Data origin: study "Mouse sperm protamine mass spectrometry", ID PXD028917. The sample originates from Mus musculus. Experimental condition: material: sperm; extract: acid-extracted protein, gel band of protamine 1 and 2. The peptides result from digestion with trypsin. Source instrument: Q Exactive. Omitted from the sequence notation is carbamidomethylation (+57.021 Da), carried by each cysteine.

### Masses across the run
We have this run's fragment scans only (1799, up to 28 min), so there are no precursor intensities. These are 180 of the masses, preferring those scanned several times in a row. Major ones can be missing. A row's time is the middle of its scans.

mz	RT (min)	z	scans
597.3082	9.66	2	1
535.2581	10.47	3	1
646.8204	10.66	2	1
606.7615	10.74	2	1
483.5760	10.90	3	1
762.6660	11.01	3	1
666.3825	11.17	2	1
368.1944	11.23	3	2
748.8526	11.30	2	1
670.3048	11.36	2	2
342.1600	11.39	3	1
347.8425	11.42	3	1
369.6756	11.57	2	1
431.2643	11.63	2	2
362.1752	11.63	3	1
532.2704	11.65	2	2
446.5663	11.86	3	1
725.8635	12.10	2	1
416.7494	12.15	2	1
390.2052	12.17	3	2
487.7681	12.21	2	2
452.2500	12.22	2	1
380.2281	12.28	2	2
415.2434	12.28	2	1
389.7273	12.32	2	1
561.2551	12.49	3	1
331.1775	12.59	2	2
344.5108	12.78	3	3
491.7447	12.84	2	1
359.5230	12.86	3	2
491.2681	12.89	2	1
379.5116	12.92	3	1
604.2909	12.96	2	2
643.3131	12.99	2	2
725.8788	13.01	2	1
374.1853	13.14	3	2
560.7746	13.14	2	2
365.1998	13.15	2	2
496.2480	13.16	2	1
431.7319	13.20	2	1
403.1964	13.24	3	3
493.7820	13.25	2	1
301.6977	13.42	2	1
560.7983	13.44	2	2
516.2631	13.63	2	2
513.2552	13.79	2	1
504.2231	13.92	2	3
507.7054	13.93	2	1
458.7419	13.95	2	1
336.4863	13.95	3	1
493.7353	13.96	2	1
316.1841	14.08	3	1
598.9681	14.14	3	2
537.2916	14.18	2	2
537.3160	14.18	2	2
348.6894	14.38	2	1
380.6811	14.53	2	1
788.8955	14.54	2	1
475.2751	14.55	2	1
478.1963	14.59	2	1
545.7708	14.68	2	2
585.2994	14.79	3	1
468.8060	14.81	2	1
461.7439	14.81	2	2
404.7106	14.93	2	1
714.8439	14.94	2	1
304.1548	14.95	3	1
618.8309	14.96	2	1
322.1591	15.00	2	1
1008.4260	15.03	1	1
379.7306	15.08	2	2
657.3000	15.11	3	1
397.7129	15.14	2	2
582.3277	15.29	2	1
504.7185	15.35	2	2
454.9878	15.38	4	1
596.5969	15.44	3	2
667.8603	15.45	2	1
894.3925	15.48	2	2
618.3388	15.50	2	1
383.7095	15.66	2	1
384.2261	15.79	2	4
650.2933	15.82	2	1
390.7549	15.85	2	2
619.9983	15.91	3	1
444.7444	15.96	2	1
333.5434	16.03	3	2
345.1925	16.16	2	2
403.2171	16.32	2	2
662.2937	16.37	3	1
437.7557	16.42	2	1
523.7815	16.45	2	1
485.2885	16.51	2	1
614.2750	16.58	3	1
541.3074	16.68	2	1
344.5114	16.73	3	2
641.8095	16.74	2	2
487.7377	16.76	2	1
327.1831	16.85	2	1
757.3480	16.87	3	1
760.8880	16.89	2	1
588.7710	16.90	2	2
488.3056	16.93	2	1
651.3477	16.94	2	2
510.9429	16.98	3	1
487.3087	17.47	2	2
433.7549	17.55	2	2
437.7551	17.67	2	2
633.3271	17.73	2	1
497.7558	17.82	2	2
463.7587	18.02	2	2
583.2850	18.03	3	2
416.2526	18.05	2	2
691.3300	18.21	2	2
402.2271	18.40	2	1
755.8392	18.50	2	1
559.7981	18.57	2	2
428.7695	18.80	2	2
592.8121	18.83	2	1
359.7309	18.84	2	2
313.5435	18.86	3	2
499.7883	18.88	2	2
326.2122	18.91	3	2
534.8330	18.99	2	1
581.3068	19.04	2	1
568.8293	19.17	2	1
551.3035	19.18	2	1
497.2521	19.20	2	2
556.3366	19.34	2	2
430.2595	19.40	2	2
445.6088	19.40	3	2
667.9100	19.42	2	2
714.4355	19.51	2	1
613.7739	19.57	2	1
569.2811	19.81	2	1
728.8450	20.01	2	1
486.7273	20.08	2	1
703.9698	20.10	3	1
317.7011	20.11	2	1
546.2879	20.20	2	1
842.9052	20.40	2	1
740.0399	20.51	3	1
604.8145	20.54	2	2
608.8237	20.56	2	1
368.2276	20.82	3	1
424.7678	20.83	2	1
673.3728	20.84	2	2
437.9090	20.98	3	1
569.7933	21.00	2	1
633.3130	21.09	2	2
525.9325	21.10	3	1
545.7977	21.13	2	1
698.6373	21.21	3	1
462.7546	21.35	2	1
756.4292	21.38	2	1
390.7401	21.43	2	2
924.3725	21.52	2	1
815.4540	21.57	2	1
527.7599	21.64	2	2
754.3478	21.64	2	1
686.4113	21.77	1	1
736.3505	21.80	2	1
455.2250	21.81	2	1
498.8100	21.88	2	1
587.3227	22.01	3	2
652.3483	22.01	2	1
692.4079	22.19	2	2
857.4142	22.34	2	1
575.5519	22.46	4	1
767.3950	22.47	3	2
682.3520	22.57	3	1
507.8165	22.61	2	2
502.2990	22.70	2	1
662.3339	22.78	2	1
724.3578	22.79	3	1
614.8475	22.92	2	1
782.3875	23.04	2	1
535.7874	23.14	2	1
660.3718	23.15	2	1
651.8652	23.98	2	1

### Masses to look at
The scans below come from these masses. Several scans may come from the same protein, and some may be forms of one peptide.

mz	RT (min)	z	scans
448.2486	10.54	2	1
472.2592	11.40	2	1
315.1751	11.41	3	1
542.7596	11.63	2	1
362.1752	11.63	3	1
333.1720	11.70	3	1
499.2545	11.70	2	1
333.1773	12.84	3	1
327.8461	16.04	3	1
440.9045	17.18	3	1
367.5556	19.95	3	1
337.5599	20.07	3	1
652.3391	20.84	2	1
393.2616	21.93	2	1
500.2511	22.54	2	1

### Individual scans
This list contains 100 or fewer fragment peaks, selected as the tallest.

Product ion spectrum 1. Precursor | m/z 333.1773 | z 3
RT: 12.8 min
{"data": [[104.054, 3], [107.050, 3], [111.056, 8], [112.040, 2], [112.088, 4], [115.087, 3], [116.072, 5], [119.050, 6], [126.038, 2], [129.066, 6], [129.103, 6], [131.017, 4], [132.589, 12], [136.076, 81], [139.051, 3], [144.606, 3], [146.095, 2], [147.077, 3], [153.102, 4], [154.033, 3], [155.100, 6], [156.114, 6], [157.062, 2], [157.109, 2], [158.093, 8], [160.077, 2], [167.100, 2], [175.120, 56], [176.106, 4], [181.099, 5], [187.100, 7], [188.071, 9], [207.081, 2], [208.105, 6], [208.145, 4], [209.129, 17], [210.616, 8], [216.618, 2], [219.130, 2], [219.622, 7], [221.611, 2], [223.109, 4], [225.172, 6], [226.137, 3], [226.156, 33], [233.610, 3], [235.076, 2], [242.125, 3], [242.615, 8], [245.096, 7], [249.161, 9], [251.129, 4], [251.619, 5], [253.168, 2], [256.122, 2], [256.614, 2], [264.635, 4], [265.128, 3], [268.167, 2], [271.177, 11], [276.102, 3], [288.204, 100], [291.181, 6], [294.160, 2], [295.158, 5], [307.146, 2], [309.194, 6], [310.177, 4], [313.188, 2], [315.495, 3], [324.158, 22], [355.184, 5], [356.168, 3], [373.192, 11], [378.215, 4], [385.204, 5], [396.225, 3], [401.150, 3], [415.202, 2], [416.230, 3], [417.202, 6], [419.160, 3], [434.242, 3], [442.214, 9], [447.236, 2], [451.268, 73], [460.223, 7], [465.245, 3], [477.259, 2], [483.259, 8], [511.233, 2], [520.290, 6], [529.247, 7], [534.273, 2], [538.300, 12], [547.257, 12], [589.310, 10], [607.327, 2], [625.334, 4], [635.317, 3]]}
Peak labels: y1 = 175.12, y2 = 288.20, y2++ = 144.61, y3 = 451.27, y3++ = 226.14, y4 = 538.30, y5 = 625.33, b2 = 226.16, b3 = 373.19, b3++ = 187.10, b4 = 460.22, b5 = 547.26, y1-H2O = 157.11, y1-NH3 = 158.09, y2-NH3 = 271.18, y3-NH3 = 434.24, y4-H2O = 520.29, y5-H2O = 607.33, b2-H2O = 208.15, b2-NH3 = 209.13, b3-CH4SO = 309.19, b3-H2O = 355.18, b3-NH3 = 356.17, b4-CH4SO = 396.23, b4-H2O = 442.21, b4-H2O++ = 221.61, b5-CH4SO = 483.26, b5-H2O = 529.25, b5-H2O++ = 265.13, internal M[Oxidation]S-CO = 207.08, internal M[Oxidation]S = 235.08, internal PM[Oxidation] = 245.10, internal PM[Oxidation]SS = 419.16, immonium M = 104.05, immonium R-NH3 = 112.09, immonium Y = 136.08
Putative IDs: {"KPM[Oxidation]SSYLR": "almost certain"}

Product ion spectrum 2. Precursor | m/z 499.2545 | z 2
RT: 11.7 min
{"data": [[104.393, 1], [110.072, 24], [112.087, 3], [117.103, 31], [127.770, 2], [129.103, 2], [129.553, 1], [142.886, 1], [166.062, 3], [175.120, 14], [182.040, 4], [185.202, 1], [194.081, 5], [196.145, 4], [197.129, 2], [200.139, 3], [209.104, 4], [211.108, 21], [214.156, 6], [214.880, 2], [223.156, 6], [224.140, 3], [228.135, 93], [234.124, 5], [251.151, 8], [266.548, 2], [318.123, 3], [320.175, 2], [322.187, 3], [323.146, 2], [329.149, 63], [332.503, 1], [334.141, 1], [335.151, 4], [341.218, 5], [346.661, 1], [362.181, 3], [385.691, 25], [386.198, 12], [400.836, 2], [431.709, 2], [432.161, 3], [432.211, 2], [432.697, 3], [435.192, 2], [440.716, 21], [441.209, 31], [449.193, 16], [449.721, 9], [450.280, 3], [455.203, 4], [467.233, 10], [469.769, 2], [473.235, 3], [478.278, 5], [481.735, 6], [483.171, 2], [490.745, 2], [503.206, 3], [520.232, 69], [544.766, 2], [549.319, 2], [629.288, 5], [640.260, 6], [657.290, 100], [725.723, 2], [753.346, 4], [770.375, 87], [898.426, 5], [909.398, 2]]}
Peak labels: y1 = 175.12, y2 = 335.15, y3 = 449.19, y4 = 520.23, y5 = 657.29, y5++ = 329.15, y6 = 770.38, y6++ = 385.69, y7 = 898.43, y7++ = 449.72, b2 = 228.14, b3 = 341.22, b4 = 478.28, b5 = 549.32, y2-NH3 = 318.12, y4-NH3 = 503.21, y5-NH3 = 640.26, y6-NH3 = 753.35, y7-NH3++ = 441.21, b2-NH3 = 211.11, a2 = 200.14, a4 = 450.28, precursor-NH3++ = 490.75, internal HA = 209.10, internal IH-CO = 223.16, internal IH = 251.15, internal IHA = 322.19, internal HAN = 323.15, immonium H = 110.07, immonium R-NH3 = 112.09
Putative IDs: {"VQIHANCR": "almost certain"}

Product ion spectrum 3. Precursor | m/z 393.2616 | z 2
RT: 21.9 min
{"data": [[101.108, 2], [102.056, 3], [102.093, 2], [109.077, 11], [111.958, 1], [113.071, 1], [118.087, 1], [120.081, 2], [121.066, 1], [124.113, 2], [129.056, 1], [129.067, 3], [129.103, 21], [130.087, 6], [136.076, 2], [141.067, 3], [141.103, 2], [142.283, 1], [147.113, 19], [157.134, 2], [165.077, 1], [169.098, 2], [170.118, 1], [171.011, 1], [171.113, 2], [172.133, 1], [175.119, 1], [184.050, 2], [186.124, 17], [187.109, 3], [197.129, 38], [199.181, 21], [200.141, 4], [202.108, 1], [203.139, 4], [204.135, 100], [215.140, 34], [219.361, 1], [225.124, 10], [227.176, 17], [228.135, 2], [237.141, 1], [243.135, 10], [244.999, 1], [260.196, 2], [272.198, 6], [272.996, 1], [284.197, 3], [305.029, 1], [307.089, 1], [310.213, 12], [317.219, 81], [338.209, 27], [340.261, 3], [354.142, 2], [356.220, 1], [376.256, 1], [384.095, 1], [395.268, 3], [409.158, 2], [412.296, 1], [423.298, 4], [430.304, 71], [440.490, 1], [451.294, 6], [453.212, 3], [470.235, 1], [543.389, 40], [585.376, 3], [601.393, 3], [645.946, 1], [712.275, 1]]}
Peak labels: y1 = 147.11, y2 = 204.14, y3 = 317.22, y4 = 430.30, y5 = 543.39, y5++ = 272.20, b2 = 243.14, b3 = 356.22, y1-H2O = 129.10, y1-NH3 = 130.09, y2-H2O = 186.12, y2-NH3 = 187.11, y4-H2O = 412.30, b2-H2O = 225.12, b3-H2O = 338.21, b4-H2O = 451.29, a1 = 102.06, a2 = 215.14, internal LG = 171.11, internal LI-CO = 199.18, internal LI = 227.18, internal LLG = 284.20, internal LIL = 340.26, immonium K = 101.11
Putative IDs: {"ELILLGK": "almost certain"}

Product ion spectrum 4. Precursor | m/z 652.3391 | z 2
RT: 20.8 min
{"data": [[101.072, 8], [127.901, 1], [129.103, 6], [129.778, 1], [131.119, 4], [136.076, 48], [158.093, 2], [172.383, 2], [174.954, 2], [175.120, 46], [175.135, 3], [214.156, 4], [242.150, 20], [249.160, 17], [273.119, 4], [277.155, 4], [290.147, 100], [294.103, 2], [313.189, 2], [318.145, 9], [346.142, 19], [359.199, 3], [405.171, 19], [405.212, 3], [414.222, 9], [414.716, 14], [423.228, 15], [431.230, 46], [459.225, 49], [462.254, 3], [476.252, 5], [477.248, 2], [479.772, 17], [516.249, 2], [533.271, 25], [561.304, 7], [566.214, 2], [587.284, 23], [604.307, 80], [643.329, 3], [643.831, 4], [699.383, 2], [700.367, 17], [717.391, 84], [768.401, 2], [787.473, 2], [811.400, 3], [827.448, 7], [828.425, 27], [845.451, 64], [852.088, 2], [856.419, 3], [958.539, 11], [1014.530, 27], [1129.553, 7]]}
Peak labels: y1 = 175.12, y2 = 290.15, y3 = 405.17, y4 = 533.27, y5 = 604.31, y6 = 717.39, y6++ = 359.20, y7 = 845.45, y7++ = 423.23, y8 = 958.54, y8++ = 479.77, y9++ = 561.30, b3 = 346.14, b4 = 459.23, b5 = 587.28, b6 = 700.37, b9 = 1014.53, b10 = 1129.55, y1-NH3 = 158.09, y2-NH3 = 273.12, y6-H2O = 699.38, y7-NH3 = 828.43, y7-H2O++ = 414.22, y7-NH3++ = 414.72, a3 = 318.15, a4 = 431.23, precursor-H2O++ = 643.33, precursor-NH3++ = 643.83, internal IQ-CO = 214.16, internal IQ = 242.15, internal YI-CO = 249.16, internal YI = 277.16, internal QLA = 313.19, internal YIQ = 405.21, internal AYIQ = 476.25, immonium Q = 101.07, immonium Y = 136.08
Putative IDs: {"[Gln->pyro-Glu]-QAYIQLAKDDR": "almost certain"}

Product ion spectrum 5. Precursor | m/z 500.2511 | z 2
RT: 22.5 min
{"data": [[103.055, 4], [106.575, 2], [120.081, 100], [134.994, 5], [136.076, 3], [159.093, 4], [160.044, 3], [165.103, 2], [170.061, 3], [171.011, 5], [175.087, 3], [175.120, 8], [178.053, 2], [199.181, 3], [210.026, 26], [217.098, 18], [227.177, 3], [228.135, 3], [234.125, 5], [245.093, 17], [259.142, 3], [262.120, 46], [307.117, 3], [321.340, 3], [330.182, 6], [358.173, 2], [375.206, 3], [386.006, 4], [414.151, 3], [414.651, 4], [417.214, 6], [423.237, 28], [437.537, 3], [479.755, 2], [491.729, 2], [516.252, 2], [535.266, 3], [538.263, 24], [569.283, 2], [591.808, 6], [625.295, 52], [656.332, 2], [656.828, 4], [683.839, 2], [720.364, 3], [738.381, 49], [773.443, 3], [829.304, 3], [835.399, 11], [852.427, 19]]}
Peak labels: y1 = 175.12, y3 = 423.24, y4 = 538.26, y5 = 625.30, y6 = 738.38, y7 = 852.43, b2 = 262.12, b3 = 375.21, y2-NH3 = 259.14, y6-H2O = 720.36, y7-NH3 = 835.40, b2-NH3 = 245.09, b3-NH3 = 358.17, a2 = 234.13, internal NL = 228.14, immonium F = 120.08
Putative IDs: {"FNLSDFTR": "almost certain"}

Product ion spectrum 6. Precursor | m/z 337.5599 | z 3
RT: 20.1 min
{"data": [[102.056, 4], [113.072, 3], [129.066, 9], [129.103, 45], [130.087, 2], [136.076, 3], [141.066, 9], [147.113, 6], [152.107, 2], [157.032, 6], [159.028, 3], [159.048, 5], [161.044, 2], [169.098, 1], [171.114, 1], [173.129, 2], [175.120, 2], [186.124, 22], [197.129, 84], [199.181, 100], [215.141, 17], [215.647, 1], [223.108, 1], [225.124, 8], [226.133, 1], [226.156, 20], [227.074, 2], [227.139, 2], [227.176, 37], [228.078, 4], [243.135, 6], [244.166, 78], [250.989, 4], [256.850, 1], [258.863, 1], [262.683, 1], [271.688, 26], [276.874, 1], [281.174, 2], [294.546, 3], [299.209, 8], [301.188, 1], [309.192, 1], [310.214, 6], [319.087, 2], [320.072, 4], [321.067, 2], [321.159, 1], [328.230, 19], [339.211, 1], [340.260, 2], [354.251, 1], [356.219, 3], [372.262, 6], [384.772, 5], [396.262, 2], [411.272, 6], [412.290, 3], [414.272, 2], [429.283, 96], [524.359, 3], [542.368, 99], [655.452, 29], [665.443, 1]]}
Relative to scan 3, the neutral mass is about 225.15 Da heavier. Shared peaks include scan 3's b2, b3 and y1. Shifted by that mass, divided by the ion's charge: scan 3's y2 to 429.28 (y4 here), y3 to 542.37 (y5 here), y4 to 655.45 (y6 here), y5++ to 384.77 (y7++ here).
Peak labels: y1 = 147.11, y2 = 244.17, y3 = 372.26, y4 = 429.28, y5 = 542.37, y5++ = 271.69, y6 = 655.45, y6++ = 328.23, y7++ = 384.77, y7+++ = 256.85, y8+++ = 294.55, b2 = 243.14, b3 = 356.22, y1-H2O = 129.10, y1-NH3 = 130.09, y2-H2O = 226.16, y2-NH3 = 227.14, y3-H2O = 354.25, y4-H2O = 411.27, b2-H2O = 225.12, a1 = 102.06, internal LG = 171.11, internal GK = 186.12, internal LI-CO = 199.18, internal LI = 227.18, internal LGK = 299.21, internal LIL = 340.26, internal LGKP = 396.26, internal LLGK = 412.29
Putative IDs: {"ELILLGKPK": "almost certain"}

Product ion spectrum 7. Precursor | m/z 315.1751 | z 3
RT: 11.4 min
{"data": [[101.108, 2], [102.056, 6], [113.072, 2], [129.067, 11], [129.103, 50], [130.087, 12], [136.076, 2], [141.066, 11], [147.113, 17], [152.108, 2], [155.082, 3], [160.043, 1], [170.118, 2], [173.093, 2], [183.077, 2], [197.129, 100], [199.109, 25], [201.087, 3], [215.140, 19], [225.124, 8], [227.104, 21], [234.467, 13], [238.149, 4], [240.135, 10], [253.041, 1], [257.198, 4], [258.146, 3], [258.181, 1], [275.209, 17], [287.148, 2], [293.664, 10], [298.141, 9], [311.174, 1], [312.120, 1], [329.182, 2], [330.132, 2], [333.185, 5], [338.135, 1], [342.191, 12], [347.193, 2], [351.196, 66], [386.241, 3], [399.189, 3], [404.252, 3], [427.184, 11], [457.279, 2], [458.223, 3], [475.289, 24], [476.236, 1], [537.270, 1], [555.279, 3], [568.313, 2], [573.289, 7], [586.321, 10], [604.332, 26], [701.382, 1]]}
Peak labels: y1 = 147.11, y2 = 275.21, y3 = 404.25, y4 = 475.29, y4++ = 238.15, y5 = 604.33, y6 = 701.38, y6++ = 351.20, y6+++ = 234.47, y1-H2O = 129.10, y1-NH3 = 130.09, y2-H2O = 257.20, y2-NH3 = 258.18, y3-H2O = 386.24, y4-H2O = 457.28, y5-H2O = 586.32, y5-H2O++ = 293.66, y6-H2O++ = 342.19, b2-H2O = 225.12, a1 = 102.06, a2 = 215.14, internal EA-CO = 173.09, internal EA-H2O = 183.08, internal PE-CO = 199.11, internal EA = 201.09, internal PE = 227.10, internal EK-H2O = 240.14, internal EK = 258.15, internal PEA = 298.14, internal AEK-H2O = 311.17, internal EAE-H2O = 312.12, internal AEK = 329.18, internal EAE = 330.13, internal PEAE = 427.18, internal EAEK = 458.22, internal PEAEK = 555.28, immonium K = 101.11
Putative IDs: {"ELPEAEKK": "almost certain"}

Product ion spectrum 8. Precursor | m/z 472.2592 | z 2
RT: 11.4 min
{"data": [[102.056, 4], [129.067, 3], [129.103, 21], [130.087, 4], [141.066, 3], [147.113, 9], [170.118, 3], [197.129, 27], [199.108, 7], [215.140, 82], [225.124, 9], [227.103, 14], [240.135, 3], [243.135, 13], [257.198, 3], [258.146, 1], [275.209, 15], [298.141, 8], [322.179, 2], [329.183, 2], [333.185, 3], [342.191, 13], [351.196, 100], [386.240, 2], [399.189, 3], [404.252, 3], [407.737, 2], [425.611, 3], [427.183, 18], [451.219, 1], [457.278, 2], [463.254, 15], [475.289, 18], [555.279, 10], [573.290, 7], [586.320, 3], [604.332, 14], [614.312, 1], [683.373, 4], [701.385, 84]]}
The same neutral mass as scan 7, in a different charge state and at about the same time. Shared peaks include that scan's y1, y2, y3, y4, y5, y6 and y6++.
Peak labels: y1 = 147.11, y2 = 275.21, y3 = 404.25, y4 = 475.29, y5 = 604.33, y6 = 701.39, y6++ = 351.20, y7++ = 407.74, b2 = 243.14, y1-H2O = 129.10, y1-NH3 = 130.09, y2-H2O = 257.20, y3-H2O = 386.24, y4-H2O = 457.28, y5-H2O = 586.32, y6-H2O = 683.37, y6-H2O++ = 342.19, b2-H2O = 225.12, b3-H2O = 322.18, b4-H2O = 451.22, a1 = 102.06, a2 = 215.14, precursor-H2O++ = 463.25, internal PE-CO = 199.11, internal PE = 227.10, internal EK-H2O = 240.14, internal EK = 258.15, internal PEA = 298.14, internal AEK = 329.18, internal PEAE = 427.18, internal PEAEK = 555.28
Putative IDs: {"ELPEAEKK": "almost certain"}

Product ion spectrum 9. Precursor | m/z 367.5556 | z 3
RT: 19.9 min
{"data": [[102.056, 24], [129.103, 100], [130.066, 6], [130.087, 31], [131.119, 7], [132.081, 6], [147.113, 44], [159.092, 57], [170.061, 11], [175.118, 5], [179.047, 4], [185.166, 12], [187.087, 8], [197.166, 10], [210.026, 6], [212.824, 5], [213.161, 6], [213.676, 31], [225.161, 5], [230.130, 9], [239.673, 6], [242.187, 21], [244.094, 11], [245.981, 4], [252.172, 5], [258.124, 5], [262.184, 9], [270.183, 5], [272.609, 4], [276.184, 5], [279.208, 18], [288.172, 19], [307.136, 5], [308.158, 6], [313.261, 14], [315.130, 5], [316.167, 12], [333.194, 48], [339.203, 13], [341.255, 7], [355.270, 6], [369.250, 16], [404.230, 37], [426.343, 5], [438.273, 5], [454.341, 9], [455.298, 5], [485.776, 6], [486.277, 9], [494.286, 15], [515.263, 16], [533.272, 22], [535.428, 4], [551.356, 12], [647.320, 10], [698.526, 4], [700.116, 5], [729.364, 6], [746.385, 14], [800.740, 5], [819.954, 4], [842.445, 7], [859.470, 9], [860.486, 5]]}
Peak labels: y1 = 147.11, y2 = 333.19, y3 = 404.23, y4 = 533.27, y5 = 647.32, y6 = 746.39, y7 = 859.47, y8++ = 494.29, b2 = 242.19, b3 = 355.27, b4 = 454.34, y1-H2O = 129.10, y1-NH3 = 130.09, y2-NH3 = 316.17, y4-H2O = 515.26, y6-NH3 = 729.36, y7-NH3 = 842.45, y8-NH3++ = 485.78, b2-NH3 = 225.16, b5-NH3 = 551.36, b5-NH3++ = 276.18, a4 = 426.34, internal LV-CO = 185.17, internal LV = 213.16, internal AW-CO = 230.13, internal NE = 244.09, internal AW = 258.12, internal NEA = 315.13, internal KLV = 341.26, internal KLVN = 455.30, immonium E = 102.06, immonium W = 159.09
Putative IDs: {"LKLVNEAWK": "almost certain"}

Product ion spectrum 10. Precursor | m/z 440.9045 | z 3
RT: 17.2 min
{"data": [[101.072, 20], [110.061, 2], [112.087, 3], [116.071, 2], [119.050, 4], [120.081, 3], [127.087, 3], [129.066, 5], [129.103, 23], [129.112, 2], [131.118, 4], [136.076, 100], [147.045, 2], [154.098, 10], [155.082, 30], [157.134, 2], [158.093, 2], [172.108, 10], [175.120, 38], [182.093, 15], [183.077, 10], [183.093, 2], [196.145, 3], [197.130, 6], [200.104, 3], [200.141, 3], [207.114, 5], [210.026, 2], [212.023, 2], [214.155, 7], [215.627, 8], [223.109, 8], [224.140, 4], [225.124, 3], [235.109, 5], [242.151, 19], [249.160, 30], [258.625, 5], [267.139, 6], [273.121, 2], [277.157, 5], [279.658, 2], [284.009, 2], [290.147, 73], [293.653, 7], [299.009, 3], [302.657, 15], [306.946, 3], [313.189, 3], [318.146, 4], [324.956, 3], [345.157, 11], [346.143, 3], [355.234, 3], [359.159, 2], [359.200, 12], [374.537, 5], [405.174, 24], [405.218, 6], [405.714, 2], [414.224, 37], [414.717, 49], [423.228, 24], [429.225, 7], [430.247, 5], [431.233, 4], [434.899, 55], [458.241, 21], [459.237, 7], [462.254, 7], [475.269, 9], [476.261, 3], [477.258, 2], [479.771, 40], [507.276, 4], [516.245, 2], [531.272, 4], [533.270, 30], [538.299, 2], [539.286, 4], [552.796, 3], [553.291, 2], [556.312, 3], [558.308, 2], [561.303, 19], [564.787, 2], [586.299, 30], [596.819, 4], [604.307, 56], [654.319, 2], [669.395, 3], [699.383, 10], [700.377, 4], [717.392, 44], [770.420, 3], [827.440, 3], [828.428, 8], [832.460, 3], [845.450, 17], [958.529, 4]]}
Compared with scan 4, the neutral mass is about 17.03 Da heavier. Recurring here: that scan's y3, y4, y6++, y7, y7++, y8, y8++ and y9++. Shifted by that mass: scan 4's b5 to 604.31, b6 to 717.39.
Peak labels: y1 = 175.12, y2 = 290.15, y3 = 405.17, y4 = 533.27, y4++ = 267.14, y5++ = 302.66, y6++ = 359.20, y7 = 845.45, y7++ = 423.23, y8 = 958.53, y8++ = 479.77, y9++ = 561.30, y9+++ = 374.54, y10++ = 596.82, b2 = 200.10, b5 = 604.31, b6 = 717.39, y1-NH3 = 158.09, y2-NH3 = 273.12, y4-NH3 = 516.25, y4-NH3++ = 258.63, y5-H2O++ = 293.65, y7-H2O = 827.44, y7-NH3 = 828.43, y7-H2O++ = 414.22, y7-NH3++ = 414.72, b2-H2O = 182.09, b2-NH3 = 183.08, b3-H2O = 345.16, b3-NH3 = 346.14, b4-H2O = 458.24, b5-H2O = 586.30, b6-H2O = 699.38, b7-H2O = 770.42, b9-H2O++ = 507.28, b10-H2O++ = 564.79, a1 = 101.07, a2 = 172.11, precursor-H2O+++ = 434.90, internal AK = 200.14, internal AY-CO = 207.11, internal IQ-CO = 214.16, internal AY = 235.11, internal IQ = 242.15, internal YI-CO = 249.16, internal YI = 277.16, internal QLA = 313.19, internal IQL = 355.23, internal KDD = 359.16, internal YIQ = 405.22, immonium R-NH3 = 112.09, immonium R = 129.11, immonium Y = 136.08
Putative IDs: {"QAYIQLAKDDR": "almost certain"}

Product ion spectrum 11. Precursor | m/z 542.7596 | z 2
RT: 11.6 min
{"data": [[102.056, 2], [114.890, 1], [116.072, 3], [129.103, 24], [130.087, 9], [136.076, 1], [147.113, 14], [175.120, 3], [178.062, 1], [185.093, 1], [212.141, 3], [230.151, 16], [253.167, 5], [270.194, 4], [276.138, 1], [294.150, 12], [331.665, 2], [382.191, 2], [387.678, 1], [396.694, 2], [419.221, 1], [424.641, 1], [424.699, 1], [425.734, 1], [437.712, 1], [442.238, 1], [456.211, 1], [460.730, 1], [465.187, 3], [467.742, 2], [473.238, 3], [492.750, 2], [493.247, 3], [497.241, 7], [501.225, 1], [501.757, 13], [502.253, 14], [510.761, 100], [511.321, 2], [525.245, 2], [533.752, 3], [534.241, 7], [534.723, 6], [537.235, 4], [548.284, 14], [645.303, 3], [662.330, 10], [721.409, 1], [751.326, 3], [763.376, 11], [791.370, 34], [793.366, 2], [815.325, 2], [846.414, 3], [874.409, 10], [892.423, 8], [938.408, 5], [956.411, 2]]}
Peak labels: y1 = 147.11, y2 = 294.15, y4 = 537.24, y6 = 815.33, b2 = 270.19, b4 = 548.28, b5 = 662.33, b5++ = 331.67, b6 = 791.37, b7 = 938.41, y1-H2O = 129.10, y1-NH3 = 130.09, y2-CH4SO = 230.15, y2-H2O = 276.14, y4-CH4SO = 473.24, y6-CH4SO = 751.33, b2-NH3 = 253.17, b5-NH3 = 645.30, b6-NH3++ = 387.68, b7-CH4SO = 874.41, a6 = 763.38, precursor-CH4SO++ = 510.76, precursor-H2O++ = 533.75, immonium E = 102.06, immonium Y = 136.08
Putative IDs: {"IRYDNEM[Oxidation]K": "almost certain"}

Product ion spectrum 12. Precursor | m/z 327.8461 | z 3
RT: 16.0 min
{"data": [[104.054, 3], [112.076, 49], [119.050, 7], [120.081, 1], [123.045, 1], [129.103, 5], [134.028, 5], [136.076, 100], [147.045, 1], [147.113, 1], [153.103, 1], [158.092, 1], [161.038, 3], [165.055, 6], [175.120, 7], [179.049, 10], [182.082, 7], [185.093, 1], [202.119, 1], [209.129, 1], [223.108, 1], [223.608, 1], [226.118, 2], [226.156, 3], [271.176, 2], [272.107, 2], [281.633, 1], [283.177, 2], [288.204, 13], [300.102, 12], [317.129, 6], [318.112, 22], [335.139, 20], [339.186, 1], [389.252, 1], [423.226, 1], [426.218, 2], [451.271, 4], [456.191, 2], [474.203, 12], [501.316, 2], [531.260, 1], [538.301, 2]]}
Against scan 1, this peptide measures about 15.99 Da lighter. Recurring here: scan 1's b2, y1, y2, y3 and y4. Moved by the same mass: scan 1's b5 to 531.26.
Peak labels: y1 = 175.12, y2 = 288.20, y3 = 451.27, y4 = 538.30, b2 = 226.16, b5 = 531.26, y1-NH3 = 158.09, y2-NH3 = 271.18, b2-NH3 = 209.13, b3-H2O = 339.19, b4-H2O = 426.22, immonium M = 104.05, immonium Y = 136.08
Putative IDs: {"KPMSSYLR": "almost certain"}

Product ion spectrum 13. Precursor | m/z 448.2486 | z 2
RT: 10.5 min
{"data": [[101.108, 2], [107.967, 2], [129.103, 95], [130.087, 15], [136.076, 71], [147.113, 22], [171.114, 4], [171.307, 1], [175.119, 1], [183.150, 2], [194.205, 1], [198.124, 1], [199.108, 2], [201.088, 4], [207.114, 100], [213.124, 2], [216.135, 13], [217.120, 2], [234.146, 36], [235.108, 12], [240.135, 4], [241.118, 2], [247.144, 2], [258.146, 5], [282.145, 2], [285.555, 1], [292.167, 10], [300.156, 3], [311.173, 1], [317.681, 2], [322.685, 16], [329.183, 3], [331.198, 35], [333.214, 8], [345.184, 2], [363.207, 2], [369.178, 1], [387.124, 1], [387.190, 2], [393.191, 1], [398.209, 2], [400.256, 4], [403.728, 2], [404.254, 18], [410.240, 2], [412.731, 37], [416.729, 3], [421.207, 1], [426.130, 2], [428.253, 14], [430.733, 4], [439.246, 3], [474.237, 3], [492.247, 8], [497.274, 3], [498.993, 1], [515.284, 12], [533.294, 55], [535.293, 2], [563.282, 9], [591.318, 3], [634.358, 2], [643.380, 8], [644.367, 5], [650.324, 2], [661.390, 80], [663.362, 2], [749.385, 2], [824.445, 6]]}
Peak labels: y1 = 147.11, y2 = 234.15, y3 = 333.21, y4 = 404.25, y5 = 533.29, y6 = 661.39, y6++ = 331.20, y7++ = 412.73, b2 = 235.11, b3 = 363.21, b4 = 492.25, b5 = 563.28, b5++ = 282.15, b7 = 749.39, y1-H2O = 129.10, y1-NH3 = 130.09, y2-H2O = 216.14, y2-NH3 = 217.12, y5-H2O = 515.28, y5-H2O++ = 258.15, y6-H2O = 643.38, y6-NH3 = 644.37, y6-NH3++ = 322.69, y7-H2O++ = 403.73, b4-H2O = 474.24, a2 = 207.11, a5 = 535.29, precursor-H2O++ = 439.25, internal AV = 171.11, internal EA = 201.09, internal YK = 292.17, internal EAV = 300.16, internal KEA-H2O = 311.17, internal KEA = 329.18, internal EAVS = 387.19, internal YKE = 421.21, internal KEAV = 428.25, immonium K = 101.11, immonium Y = 136.08
Putative IDs: {"AYKEAVSK": "almost certain"}

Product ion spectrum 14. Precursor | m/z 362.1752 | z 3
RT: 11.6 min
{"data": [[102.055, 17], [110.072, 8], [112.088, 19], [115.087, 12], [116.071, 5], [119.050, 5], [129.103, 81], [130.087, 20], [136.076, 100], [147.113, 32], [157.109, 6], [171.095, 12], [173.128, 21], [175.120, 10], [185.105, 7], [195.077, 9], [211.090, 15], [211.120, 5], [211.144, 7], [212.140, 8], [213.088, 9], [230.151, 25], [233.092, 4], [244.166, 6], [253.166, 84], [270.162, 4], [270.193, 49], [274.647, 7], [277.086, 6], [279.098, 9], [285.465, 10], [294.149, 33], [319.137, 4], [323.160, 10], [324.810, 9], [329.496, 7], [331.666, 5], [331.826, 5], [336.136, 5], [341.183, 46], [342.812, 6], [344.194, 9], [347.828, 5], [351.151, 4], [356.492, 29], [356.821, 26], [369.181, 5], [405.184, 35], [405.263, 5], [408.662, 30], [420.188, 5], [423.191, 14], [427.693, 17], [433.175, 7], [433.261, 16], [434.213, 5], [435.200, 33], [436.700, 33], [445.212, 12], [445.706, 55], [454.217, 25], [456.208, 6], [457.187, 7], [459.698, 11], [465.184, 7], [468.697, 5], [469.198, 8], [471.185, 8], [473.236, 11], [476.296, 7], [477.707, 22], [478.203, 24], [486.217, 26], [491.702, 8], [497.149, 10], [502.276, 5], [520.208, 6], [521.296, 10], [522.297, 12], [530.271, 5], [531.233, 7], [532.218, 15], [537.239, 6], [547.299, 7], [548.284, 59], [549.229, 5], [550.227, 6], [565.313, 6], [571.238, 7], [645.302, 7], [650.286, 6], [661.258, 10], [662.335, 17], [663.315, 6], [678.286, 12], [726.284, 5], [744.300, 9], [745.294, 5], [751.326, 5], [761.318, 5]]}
The same neutral mass as scan 11, at another charge and at about the same time. The peaks in common include that scan's b2, b4, b5, b5++, y1, y2 and y4.
Peak labels: y1 = 147.11, y2 = 294.15, y3 = 423.19, y4 = 537.24, y7++ = 486.22, b2 = 270.19, b3 = 433.26, b4 = 548.28, b4++ = 274.65, b5 = 662.34, b5++ = 331.67, y1-H2O = 129.10, y1-NH3 = 130.09, y2-CH4SO = 230.15, y3-H2O = 405.18, y4-CH4SO = 473.24, y4-NH3 = 520.21, y6-CH4SO = 751.33, y7-CH4SO++ = 454.22, y7-NH3++ = 477.71, b2-NH3 = 253.17, b4-H2O = 530.27, b5-NH3 = 645.30, a3 = 405.26, internal RYD = 435.20, immonium E = 102.06, immonium R-NH3 = 112.09, immonium Y = 136.08, y7-NH3++ 13C = 478.20
Putative IDs: {"IRYDNEM[Oxidation]K": "almost certain"}

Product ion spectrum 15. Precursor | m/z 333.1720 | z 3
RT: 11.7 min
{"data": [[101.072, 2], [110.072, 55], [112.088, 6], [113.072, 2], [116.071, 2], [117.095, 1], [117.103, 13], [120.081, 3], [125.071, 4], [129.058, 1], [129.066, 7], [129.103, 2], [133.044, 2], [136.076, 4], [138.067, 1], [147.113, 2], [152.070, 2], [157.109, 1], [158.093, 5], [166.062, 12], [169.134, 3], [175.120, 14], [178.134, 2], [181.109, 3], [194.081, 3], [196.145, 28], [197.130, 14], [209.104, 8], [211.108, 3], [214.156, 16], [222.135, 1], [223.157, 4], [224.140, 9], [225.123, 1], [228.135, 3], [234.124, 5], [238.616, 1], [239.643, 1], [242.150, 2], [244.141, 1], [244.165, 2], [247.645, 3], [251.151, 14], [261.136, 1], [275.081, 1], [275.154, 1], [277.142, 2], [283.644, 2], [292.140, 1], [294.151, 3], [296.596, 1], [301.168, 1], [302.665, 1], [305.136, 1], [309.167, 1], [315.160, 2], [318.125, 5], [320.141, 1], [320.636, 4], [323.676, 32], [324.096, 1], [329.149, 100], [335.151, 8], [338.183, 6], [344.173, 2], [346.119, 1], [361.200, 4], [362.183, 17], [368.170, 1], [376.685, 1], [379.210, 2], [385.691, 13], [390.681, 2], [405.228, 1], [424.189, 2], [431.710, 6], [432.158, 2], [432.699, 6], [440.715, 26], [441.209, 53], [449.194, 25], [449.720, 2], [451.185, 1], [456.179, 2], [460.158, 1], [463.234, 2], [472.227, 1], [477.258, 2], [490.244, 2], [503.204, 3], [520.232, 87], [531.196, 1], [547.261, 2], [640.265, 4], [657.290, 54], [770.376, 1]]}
Same neutral mass as scan 2, in a different charge state and at about the same time. Recurring here: scan 2's y2, y3, y4, y5, y5++, y6, y6++ and y7++.
Peak labels: y1 = 175.12, y2 = 335.15, y3 = 449.19, y4 = 520.23, y5 = 657.29, y5++ = 329.15, y6 = 770.38, y6++ = 385.69, y7++ = 449.72, b2 = 228.14, b4++ = 239.64, y1-H2O = 157.11, y1-NH3 = 158.09, y2-NH3 = 318.13, y4-NH3 = 503.20, y5-NH3 = 640.27, y5-NH3++ = 320.64, y7-NH3++ = 441.21, b2-NH3 = 211.11, internal HA-CO = 181.11, internal HA = 209.10, internal QI-CO = 214.16, internal IH-CO = 223.16, internal QI = 242.15, internal IH = 251.15, internal NC = 275.08, internal ANC = 346.12, internal QIH = 379.21, immonium Q = 101.07, immonium H = 110.07, immonium R-NH3 = 112.09, immonium C(cam) = 133.04
Putative IDs: {"VQIHANCR": "almost certain"}

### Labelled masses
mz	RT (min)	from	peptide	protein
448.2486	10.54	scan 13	AYKEAVSK	Tfam
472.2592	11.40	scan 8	ELPEAEKK	Tfam
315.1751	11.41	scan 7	ELPEAEKK	Tfam
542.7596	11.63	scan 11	IRYDNEM[Oxidation]K	Tfam
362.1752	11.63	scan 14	IRYDNEM[Oxidation]K	Tfam
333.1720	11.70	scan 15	VQIHANCR	Cfap20
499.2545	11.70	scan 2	VQIHANCR	Cfap20
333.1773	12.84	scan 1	KPM[Oxidation]SSYLR	Tfam
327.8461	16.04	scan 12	KPMSSYLR	Tfam
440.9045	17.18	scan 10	QAYIQLAKDDR	Tfam
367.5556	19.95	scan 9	LKLVNEAWK	Tfam
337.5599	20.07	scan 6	ELILLGKPK	Tfam
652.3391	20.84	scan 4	[Gln->pyro-Glu]-QAYIQLAKDDR	Tfam
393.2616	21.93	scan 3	ELILLGK	Tfam
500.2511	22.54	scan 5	FNLSDFTR	Cfap20

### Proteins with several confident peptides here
- Scans 1, 3, 4, 6, 7, 8, 9, 10, 11, 12, 13 and 14: 8 peptides of Transcription factor A, mitochondrial (Tfam, P40630). These scans cover residues 51-58, 89-96, 108-115, 147-155, 181-189 and 197-215 of its 243 residues.
- Scans 2, 5 and 15: 2 peptides of Cilia- and flagella-associated protein 20 (Cfap20, Q8BTU1). These scans cover residues 134-141 and 154-161 of its 193 residues.